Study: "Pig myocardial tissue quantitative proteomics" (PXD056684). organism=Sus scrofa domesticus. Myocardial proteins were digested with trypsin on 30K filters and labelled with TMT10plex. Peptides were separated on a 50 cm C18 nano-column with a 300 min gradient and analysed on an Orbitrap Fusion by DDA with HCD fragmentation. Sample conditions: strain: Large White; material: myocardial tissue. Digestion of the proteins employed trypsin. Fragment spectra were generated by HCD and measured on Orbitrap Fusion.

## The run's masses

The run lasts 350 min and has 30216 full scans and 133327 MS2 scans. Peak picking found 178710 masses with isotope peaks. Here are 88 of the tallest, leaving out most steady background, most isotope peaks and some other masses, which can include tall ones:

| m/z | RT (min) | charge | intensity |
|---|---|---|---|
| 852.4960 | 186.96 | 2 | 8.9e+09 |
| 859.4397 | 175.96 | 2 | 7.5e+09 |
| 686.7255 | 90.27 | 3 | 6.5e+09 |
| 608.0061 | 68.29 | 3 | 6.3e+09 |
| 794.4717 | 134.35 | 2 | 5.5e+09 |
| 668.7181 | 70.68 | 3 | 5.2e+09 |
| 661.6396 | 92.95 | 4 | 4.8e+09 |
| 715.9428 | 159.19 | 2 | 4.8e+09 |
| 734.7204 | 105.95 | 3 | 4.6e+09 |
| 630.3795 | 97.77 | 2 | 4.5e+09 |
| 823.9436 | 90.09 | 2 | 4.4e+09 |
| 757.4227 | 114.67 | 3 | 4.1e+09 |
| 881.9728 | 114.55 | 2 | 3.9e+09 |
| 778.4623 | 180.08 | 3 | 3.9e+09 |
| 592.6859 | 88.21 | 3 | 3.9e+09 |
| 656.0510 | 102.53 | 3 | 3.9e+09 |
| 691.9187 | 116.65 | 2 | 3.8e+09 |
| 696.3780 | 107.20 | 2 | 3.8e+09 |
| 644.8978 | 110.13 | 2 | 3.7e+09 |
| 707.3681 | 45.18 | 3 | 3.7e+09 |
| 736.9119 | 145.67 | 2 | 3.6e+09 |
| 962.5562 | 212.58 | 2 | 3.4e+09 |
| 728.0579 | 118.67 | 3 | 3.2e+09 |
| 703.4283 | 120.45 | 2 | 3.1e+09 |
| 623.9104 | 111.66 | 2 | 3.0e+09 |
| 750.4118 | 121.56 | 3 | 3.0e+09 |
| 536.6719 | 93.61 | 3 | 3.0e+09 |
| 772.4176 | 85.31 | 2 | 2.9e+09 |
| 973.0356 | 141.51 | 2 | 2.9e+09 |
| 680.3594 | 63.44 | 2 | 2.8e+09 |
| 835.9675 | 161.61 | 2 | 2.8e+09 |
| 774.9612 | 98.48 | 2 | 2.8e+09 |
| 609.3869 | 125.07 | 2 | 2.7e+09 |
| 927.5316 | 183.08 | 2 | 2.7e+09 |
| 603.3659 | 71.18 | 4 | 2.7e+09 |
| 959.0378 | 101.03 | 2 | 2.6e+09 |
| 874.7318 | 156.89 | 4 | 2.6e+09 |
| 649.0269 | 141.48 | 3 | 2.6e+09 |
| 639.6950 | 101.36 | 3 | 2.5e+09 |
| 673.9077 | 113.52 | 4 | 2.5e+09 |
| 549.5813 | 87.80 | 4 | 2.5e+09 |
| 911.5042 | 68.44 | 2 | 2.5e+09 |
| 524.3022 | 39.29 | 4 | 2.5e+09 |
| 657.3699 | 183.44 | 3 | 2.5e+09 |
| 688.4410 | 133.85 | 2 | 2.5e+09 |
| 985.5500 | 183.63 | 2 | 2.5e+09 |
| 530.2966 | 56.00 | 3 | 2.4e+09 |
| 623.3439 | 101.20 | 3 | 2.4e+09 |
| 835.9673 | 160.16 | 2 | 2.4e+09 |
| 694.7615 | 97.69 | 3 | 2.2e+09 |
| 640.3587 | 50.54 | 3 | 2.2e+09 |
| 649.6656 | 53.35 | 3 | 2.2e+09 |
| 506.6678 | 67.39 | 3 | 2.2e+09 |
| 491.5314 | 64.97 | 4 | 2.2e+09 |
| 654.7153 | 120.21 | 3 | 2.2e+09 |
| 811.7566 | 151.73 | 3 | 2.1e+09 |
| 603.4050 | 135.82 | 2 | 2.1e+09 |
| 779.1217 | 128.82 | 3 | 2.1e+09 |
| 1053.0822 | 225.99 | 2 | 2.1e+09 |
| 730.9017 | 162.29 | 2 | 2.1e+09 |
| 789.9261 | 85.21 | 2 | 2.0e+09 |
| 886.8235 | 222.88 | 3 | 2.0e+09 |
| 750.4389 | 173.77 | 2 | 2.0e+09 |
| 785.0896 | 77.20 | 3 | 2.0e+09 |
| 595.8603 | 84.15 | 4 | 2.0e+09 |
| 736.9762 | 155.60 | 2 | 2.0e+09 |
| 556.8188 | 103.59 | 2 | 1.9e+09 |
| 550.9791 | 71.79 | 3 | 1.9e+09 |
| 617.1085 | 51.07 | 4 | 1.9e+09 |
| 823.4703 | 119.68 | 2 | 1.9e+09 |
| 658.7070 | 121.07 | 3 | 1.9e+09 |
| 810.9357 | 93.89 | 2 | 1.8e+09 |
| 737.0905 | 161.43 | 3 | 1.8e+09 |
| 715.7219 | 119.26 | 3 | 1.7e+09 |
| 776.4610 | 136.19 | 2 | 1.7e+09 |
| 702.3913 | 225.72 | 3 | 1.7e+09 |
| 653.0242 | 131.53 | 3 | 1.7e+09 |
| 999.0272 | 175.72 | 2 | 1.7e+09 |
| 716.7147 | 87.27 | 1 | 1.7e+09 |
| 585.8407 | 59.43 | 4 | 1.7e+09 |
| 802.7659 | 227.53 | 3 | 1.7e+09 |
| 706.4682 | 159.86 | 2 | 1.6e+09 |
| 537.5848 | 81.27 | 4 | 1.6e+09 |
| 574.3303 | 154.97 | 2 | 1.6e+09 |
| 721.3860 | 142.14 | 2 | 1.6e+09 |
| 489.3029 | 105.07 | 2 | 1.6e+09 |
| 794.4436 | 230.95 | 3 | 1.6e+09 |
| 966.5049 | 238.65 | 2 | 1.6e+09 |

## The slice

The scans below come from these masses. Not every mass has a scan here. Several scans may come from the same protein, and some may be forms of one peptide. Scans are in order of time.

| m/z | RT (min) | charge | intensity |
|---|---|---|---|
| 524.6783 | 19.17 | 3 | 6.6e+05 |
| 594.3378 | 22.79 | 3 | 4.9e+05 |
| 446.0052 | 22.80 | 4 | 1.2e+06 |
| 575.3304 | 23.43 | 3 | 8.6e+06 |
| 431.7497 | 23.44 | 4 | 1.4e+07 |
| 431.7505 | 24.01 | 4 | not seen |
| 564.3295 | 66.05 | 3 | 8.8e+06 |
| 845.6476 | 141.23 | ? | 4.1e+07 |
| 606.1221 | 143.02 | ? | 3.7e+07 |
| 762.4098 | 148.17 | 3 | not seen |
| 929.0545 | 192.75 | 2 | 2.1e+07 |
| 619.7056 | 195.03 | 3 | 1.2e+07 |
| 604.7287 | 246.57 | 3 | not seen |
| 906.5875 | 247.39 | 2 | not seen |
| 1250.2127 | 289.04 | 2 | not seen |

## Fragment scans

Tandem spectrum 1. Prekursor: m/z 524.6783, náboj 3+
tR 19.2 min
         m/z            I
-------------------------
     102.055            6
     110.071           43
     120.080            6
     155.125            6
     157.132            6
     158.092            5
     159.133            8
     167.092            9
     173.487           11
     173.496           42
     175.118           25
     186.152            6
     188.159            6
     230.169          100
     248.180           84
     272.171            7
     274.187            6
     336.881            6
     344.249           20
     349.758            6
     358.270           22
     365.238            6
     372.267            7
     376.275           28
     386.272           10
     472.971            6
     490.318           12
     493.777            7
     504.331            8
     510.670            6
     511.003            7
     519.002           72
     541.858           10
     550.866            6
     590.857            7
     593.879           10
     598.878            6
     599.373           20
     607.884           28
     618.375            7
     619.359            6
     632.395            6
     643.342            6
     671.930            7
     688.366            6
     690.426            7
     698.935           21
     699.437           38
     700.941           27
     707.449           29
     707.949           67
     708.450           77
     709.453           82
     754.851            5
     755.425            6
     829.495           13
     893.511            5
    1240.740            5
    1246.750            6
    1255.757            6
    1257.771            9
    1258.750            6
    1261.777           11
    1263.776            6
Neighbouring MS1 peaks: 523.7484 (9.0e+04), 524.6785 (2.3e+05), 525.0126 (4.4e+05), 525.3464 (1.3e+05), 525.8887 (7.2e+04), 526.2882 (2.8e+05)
Peak annotations:
* 102.06 = E immonium
* 230.17 = intact tag
* 372.27 = b2^2+
* 376.28 = y1
* 386.27 = b1
* 490.32 = y2
* 519.00 = parent-NH3^3+
* 541.86 = b5^2+
* 593.88 = y6^2+
* 598.88 = b6^2+
* 619.36 = y3
* 829.50 = y5
ID: [+229.1629]-RK[+229.1629]PLENK[+229.1629], probability 98%

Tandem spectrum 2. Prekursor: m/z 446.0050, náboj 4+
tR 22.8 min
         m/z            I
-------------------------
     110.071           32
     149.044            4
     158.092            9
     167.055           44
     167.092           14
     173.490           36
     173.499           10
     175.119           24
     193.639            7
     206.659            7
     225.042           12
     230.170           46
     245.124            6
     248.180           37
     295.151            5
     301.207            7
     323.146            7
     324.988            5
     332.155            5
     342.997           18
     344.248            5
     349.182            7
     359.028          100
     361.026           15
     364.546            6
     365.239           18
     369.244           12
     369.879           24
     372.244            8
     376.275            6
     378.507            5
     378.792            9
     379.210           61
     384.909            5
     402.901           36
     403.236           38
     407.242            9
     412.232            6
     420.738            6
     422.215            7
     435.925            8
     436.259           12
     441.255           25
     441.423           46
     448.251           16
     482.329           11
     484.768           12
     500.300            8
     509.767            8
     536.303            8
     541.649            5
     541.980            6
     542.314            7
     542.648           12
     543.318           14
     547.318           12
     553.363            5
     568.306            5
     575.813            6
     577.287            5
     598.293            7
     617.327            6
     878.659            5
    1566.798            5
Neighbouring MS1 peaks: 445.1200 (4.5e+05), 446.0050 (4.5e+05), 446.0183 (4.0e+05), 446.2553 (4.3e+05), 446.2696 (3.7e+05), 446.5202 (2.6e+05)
Peak annotations:
* 110.07 = H immonium
* 158.09 = y1-NH3
* 175.12 = y1
* 193.64 = b1^2+
* 230.17 = intact tag
* 245.12 = y2-NH3
* 323.15 = internal GAH[+57.0215]
* 332.16 = y3-NH3
* 349.18 = y3
* 379.21 = b8^3+
* 407.24 = b5^2+
* 412.23 = b9^3+
* 420.74 = y7^2+
* 422.22 = internal GAH[+57.0215]V
* 448.25 = y4
* 482.33 = b2-NH3
* 484.77 = y9^2+
* 536.30 = b13^3+
* 547.32 = y5
* 553.36 = b3-NH3
* 568.31 = b8^2+
ID: [+229.1629]-RLAQDGAH[+57.0215]VVVSSR, probability 90%

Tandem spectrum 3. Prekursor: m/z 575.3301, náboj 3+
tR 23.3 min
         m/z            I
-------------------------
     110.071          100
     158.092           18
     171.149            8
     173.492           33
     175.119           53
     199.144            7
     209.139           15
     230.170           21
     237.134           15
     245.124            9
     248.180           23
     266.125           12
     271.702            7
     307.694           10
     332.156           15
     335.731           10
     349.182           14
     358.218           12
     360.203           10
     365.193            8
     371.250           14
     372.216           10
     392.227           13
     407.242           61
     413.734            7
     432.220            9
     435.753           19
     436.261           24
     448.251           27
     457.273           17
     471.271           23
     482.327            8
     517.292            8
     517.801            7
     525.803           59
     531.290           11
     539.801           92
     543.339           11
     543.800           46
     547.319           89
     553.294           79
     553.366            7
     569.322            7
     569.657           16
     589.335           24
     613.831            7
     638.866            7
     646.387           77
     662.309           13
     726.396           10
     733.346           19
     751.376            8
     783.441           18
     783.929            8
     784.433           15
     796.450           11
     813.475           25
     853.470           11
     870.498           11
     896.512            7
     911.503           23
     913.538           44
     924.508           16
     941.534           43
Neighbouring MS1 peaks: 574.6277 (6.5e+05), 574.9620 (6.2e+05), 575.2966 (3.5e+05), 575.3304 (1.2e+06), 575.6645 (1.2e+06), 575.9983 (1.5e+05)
Relative to scan 2, the neutral mass is about 57.02 Da lighter. Shared peaks include that scan's b5^2+, y1, y3, y4 and y5. Moved by the same mass, divided by the ion's charge: scan 2's b8^2+ to 539.80, y7^2+ to 392.23.
Peak annotations:
* 110.07 = H immonium
* 158.09 = y1-NH3
* 171.15 = internal VV-CO
* 175.12 = y1
* 199.14 = internal VV
* 209.14 = internal HV-CO
* 230.17 = intact tag
* 237.13 = internal HV
* 245.12 = y2-NH3
* 266.13 = internal GAH
* 332.16 = y3-NH3
* 349.18 = y3
* 365.19 = internal GAHV
* 392.23 = y7^2+
* 407.24 = b5^2+
* 435.75 = b6^2+
* 448.25 = y4
* 471.27 = b7^2+
* 482.33 = b2-NH3
* 531.29 = b8-NH3^2+
* 539.80 = b8^2+
* 547.32 = y5
* 553.37 = b3-NH3
* 569.32 = parent-H2O^3+
* 569.66 = parent-NH3^3+
* 589.34 = b9^2+
* 638.87 = b10^2+
* 646.39 = y6
* 783.44 = y7
* 796.45 = b5-NH3
* 813.48 = b5
* 853.47 = b6-NH3
* 870.50 = b6
* 911.50 = y9
* 913.54 = a7
* 924.51 = b7-NH3
* 941.53 = b7
ID: [+229.1629]-RLAQDGAHVVVSSR, probability 99%

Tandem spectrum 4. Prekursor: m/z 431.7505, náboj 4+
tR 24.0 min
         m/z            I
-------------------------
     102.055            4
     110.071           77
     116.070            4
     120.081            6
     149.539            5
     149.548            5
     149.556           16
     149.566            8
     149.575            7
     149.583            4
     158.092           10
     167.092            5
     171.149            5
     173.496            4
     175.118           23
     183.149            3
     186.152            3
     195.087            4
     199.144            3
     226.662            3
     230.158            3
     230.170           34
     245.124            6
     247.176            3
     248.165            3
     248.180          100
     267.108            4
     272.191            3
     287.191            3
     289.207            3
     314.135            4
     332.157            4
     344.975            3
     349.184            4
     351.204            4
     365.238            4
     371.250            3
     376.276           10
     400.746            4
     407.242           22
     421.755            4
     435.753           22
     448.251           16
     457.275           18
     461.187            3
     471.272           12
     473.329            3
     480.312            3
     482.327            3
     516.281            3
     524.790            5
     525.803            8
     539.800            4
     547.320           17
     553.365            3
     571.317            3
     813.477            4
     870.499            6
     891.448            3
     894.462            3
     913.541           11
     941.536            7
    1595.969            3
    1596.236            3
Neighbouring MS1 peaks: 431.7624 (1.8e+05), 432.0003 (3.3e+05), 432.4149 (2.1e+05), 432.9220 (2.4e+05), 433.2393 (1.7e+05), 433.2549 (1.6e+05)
Same neutral mass as scan 3, at another charge. The peaks in common include scan 3's b6^2+, b7, b7^2+, b8^2+, y1, y3, y4 and y5.
Peak annotations:
* 110.07 = H immonium
* 158.09 = y1-NH3
* 171.15 = internal VV-CO
* 175.12 = y1
* 199.14 = internal VV
* 230.17 = intact tag
* 245.12 = y2-NH3
* 332.16 = y3-NH3
* 349.18 = y3
* 407.24 = b5^2+
* 435.75 = b6^2+
* 448.25 = y4
* 471.27 = b7^2+
* 482.33 = b2-NH3
* 539.80 = b8^2+
* 547.32 = y5
* 553.37 = b3-NH3
* 813.48 = b5
* 870.50 = b6
* 913.54 = a7
* 941.54 = b7
ID: [+229.1629]-RLAQDGAHVVVSSR, probability 99%

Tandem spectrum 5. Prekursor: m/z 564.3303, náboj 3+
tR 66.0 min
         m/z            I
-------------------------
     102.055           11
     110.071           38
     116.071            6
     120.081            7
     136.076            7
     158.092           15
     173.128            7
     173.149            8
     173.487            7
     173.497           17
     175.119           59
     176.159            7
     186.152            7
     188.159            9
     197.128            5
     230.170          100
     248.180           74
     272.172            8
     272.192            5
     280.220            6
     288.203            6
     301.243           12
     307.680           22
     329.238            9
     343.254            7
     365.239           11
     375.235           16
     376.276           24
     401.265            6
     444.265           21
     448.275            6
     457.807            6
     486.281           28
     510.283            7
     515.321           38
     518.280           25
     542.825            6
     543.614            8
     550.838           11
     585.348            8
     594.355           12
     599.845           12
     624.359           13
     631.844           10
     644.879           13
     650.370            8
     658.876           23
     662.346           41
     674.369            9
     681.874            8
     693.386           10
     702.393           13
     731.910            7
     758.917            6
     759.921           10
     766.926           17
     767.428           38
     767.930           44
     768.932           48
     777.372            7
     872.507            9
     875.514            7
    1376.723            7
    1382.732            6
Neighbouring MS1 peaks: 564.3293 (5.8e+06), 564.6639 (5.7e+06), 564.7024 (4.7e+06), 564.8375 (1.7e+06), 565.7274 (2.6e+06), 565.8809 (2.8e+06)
Peak annotations:
* 102.06 = E immonium
* 158.09 = y1-NH3
* 175.12 = y1
* 230.17 = intact tag
* 288.20 = y2
* 301.24 = a1
* 329.24 = b1
* 375.24 = y3
* 401.27 = b3^2+
* 444.27 = b2
* 457.81 = b4^2+
* 515.32 = b5^2+
* 550.84 = b6^2+
* 585.35 = b7-H2O^2+
* 594.36 = b7^2+
* 624.36 = y9^2+
* 650.37 = b8-NH3^2+
* 658.88 = b8^2+
* 662.35 = y6
* 681.87 = y10^2+
* 693.39 = b9-H2O^2+
* 702.39 = b9^2+
* 777.37 = y7
ID: [+229.1629]-VDK[+229.1629]LDASESLR, probability 99%

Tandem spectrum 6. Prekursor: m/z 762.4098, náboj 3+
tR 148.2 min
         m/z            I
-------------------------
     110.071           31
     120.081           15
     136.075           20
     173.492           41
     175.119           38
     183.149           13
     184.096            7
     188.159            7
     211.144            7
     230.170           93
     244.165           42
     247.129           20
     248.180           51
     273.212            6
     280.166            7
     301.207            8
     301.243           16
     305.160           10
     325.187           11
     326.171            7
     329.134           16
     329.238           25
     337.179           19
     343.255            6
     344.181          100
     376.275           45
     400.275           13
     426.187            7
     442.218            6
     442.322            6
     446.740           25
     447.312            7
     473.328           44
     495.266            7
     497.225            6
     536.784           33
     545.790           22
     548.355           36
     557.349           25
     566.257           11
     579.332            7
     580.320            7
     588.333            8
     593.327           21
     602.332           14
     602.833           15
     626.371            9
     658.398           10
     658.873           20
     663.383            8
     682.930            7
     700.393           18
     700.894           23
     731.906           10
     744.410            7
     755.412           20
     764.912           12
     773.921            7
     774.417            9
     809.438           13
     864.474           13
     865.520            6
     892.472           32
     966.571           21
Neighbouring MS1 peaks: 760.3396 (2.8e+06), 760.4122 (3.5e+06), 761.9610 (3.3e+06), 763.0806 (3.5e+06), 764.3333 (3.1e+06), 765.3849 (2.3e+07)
Peak annotations:
* 120.08 = F immonium
* 136.08 = Y immonium
* 175.12 = y1
* 230.17 = intact tag
* 593.33 = y11-H2O^2+
* 602.33 = y11^2+
* 602.83 = y11^2+ isotope
* 658.40 = y6
* 658.87 = y12^2+
ID: [+229.1629]-GYFEELITMLEAALGLER isolated at M+1, probability 25%; else another sequence or form, probability 75%

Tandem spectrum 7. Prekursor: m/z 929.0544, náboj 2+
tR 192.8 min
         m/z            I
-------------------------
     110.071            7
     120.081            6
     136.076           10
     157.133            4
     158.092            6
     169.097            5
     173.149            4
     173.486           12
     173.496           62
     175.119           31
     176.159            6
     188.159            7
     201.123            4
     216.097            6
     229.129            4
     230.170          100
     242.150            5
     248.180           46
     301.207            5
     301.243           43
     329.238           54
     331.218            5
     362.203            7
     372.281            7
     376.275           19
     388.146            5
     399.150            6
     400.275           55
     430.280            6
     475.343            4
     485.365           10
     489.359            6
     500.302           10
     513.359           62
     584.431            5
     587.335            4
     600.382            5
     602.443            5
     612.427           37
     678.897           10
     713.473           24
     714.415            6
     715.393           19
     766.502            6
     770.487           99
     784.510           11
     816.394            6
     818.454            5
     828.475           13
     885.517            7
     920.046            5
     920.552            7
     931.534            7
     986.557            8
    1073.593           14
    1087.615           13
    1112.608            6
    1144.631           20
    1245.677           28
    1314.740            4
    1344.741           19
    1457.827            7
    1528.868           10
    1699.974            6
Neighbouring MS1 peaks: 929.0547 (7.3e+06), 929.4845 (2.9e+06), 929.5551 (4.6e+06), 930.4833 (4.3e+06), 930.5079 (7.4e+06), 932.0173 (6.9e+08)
Peak annotations:
* 158.09 = y1-NH3
* 175.12 = y1
* 201.12 = internal VT
* 229.13 = y2-NH3
* 230.17 = intact tag
* 242.15 = internal GLA
* 301.24 = a1
* 329.24 = b1
* 372.28 = a2
* 400.28 = b2
* 430.28 = y4
* 485.37 = a3
* 513.36 = b3
* 584.43 = a4
* 600.38 = y6
* 612.43 = b4
* 713.47 = b5
* 766.50 = b6-H2O
* 770.49 = y8
* 784.51 = b6
* 885.52 = y9
* 920.05 = parent-H2O^2+
* 920.55 = parent-H2O^2+ isotope
* 986.56 = y10
* 1073.59 = y11
* 1087.62 = b9
* 1144.63 = b10
* 1245.68 = y13
* 1314.74 = b12
* 1344.74 = y14
* 1457.83 = y15
* 1528.87 = y16
ID: [+229.1629]-VALVTASTDGIGLAIAR, probability 99%

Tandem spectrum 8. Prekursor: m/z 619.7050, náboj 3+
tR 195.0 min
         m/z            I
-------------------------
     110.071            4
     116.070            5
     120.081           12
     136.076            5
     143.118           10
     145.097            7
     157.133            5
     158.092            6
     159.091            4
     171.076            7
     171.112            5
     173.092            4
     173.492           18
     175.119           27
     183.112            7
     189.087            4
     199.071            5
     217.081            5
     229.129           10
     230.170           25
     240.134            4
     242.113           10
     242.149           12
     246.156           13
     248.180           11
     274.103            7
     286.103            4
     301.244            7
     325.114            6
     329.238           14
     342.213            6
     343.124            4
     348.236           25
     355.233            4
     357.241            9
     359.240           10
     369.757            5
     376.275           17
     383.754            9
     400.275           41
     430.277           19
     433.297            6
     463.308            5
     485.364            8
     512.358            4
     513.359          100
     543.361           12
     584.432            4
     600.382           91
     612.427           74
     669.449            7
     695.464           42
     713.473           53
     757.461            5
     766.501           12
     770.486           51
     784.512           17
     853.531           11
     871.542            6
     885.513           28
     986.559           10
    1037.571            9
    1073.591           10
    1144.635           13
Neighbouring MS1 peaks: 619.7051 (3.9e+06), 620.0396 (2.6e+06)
The same neutral mass as scan 7, in a different charge state, but 2 min later. Recurring here: scan 7's b10, y1, y4, y6, y8, y9, y10 and y11.
Peak annotations:
* 143.12 = internal GI-CO
* 145.10 = internal TA-CO
* 158.09 = y1-NH3
* 171.08 = internal ST-H2O
* 171.11 = internal GI
* 173.09 = internal TA
* 175.12 = y1
* 189.09 = internal ST
* 199.07 = internal TD-H2O
* 217.08 = internal TD
* 229.13 = y2-NH3
* 230.17 = intact tag
* 242.15 = internal GLA
* 246.16 = y2
* 274.10 = internal TDG
* 301.24 = a1
* 329.24 = b1
* 342.21 = y3-NH3
* 355.23 = internal IGLA
* 359.24 = y3
* 400.28 = b2
* 430.28 = y4
* 485.36 = a3
* 513.36 = b3
* 543.36 = y5
* 584.43 = a4
* 600.38 = y6
* 612.43 = b4
* 695.46 = b5-H2O
* 713.47 = b5
* 766.50 = b6-H2O
* 770.49 = y8
* 784.51 = b6
* 853.53 = b7-H2O
* 871.54 = b7
* 885.51 = y9
* 986.56 = y10
* 1073.59 = y11
* 1144.64 = b10
ID: [+229.1629]-VALVTASTDGIGLAIAR, probability 99%

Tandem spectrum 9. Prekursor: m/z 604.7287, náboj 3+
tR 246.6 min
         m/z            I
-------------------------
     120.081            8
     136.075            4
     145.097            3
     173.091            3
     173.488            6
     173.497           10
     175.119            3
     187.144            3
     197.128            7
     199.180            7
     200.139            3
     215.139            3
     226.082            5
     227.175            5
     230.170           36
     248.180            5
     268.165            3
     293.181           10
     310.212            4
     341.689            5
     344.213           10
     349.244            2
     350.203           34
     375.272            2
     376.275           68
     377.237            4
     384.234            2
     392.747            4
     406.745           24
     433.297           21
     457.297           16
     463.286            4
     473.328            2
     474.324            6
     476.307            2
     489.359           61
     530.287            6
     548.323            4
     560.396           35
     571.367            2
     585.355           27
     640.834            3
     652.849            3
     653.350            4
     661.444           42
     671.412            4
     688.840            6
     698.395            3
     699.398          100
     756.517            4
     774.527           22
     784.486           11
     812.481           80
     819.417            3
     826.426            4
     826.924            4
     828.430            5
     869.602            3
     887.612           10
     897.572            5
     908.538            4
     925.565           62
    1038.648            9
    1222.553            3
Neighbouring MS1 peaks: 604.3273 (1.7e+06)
Peak annotations:
* 145.10 = internal TA-CO
* 173.09 = internal TA
* 187.14 = internal LT-CO
* 197.13 = internal LT-H2O
* 199.18 = internal LL-CO
* 215.14 = internal LT
* 227.18 = internal LL
* 230.17 = intact tag
* 344.21 = b1
* 376.28 = y1
* 457.30 = b2
* 489.36 = y2
* 560.40 = y3
* 585.36 = b3
* 661.44 = y4
* 699.40 = b4
* 756.52 = y5-H2O
* 774.53 = y5
* 784.49 = a5
* 812.48 = b5
* 869.60 = y6-H2O
* 887.61 = y6
* 897.57 = a6
* 908.54 = b6-NH3
* 925.57 = b6
* 1038.65 = b7
ID: [+229.1629]-NLQNLLILTAIK[+229.1629], probability 99%

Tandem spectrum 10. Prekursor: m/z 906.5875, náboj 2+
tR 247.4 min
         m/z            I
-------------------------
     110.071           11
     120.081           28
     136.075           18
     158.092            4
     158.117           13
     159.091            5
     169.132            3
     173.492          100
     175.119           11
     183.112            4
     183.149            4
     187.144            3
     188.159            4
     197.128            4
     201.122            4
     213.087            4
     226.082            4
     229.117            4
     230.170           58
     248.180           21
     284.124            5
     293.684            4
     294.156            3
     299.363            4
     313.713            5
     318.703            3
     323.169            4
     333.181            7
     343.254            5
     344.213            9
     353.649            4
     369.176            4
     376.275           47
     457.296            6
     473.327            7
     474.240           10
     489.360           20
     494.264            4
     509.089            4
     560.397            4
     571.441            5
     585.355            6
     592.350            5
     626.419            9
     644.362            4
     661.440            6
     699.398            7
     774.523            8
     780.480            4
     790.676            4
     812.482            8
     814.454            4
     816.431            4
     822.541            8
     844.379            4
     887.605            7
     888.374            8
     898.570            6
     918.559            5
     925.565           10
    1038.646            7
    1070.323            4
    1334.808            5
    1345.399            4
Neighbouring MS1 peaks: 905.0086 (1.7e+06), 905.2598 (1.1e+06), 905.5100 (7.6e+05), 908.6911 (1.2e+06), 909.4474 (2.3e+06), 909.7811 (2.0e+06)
Same neutral mass as scan 9, in a different charge state. Shared peaks include that scan's b6, b7, y1, y2, y3, y4, y5 and y6.
Peak annotations:
* 230.17 = intact tag
* 344.21 = b1
* 376.28 = y1
* 457.30 = b2
* 489.36 = y2
* 560.40 = y3
* 585.36 = b3
* 661.44 = y4
* 699.40 = b4
* 774.52 = y5
* 812.48 = b5
* 887.61 = y6
* 925.57 = b6
* 1038.65 = b7
ID: [+229.1629]-NLQNLLILTAIK[+229.1629], probability 99%

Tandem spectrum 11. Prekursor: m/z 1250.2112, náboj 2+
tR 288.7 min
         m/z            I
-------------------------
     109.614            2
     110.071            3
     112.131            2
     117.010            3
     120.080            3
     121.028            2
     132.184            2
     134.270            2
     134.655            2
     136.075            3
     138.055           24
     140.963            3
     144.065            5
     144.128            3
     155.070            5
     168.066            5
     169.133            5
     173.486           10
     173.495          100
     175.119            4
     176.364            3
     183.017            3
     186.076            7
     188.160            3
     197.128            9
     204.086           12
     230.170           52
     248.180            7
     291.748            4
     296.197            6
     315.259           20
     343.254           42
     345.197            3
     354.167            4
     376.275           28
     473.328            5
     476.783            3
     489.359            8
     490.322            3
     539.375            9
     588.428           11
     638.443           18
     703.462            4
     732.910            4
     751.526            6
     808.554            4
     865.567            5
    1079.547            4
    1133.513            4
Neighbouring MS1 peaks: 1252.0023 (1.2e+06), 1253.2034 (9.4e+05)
Peak annotations:
* 230.17 = intact tag
* 296.20 = internal PVV
* 315.26 = a1
* 343.25 = b1
* 376.28 = y1
* 489.36 = y2
* 539.38 = b3
* 588.43 = y3
* 638.44 = b4
* 751.53 = b5
* 808.55 = b6
* 865.57 = b7
ID: [+229.1629]-LPVVIGGLLDVDC[+57.0215]SEDVIK[+229.1629], probability 99%

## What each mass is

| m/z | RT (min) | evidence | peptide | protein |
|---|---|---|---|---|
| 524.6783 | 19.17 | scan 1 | [+229.1629]-RK[+229.1629]PLENK[+229.1629] | DHRS4 |
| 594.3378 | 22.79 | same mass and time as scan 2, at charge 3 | [+229.1629]-RLAQDGAH[+57.0215]VVVSSR | DHRS4 |
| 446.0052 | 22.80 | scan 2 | [+229.1629]-RLAQDGAH[+57.0215]VVVSSR | DHRS4 |
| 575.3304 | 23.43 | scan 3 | [+229.1629]-RLAQDGAHVVVSSR | DHRS4 |
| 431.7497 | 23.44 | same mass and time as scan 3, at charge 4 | [+229.1629]-RLAQDGAHVVVSSR | DHRS4 |
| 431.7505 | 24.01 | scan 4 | [+229.1629]-RLAQDGAHVVVSSR | DHRS4 |
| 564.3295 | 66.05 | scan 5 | [+229.1629]-VDK[+229.1629]LDASESLR | Clathrin heavy chain (A0A4X1SSY6) |
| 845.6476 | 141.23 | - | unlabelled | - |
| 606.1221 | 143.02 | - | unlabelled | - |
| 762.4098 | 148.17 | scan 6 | [+229.1629]-GYFEELITMLEAALGLER isolated at M+1 (only a guess) | Clathrin heavy chain (A0A4X1SSY6), if the peptide is right |
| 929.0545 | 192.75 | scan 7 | [+229.1629]-VALVTASTDGIGLAIAR | DHRS4 |
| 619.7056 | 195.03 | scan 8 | [+229.1629]-VALVTASTDGIGLAIAR | DHRS4 |
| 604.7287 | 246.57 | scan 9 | [+229.1629]-NLQNLLILTAIK[+229.1629] | Clathrin heavy chain (A0A4X1SSY6) |
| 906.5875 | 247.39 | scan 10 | [+229.1629]-NLQNLLILTAIK[+229.1629] | Clathrin heavy chain (A0A4X1SSY6) |
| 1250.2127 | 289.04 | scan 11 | [+229.1629]-LPVVIGGLLDVDC[+57.0215]SEDVIK[+229.1629] | Clathrin heavy chain (A0A4X1SSY6) |

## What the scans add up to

- Scans 1, 2, 3, 4, 7 and 8: 3 peptides of Dehydrogenase/reductase SDR family member 4 (DHRS4, Q8WNV7). These scans cover residues 28-65 of its 279 residues.
- Scans 5, 9, 10 and 11: 3 peptides of Clathrin heavy chain (A0A4X1SSY6). These scans cover residues 906-924, 1117-1128 and 1711-1721 of its 1776 residues. Scan 6 may belong here too.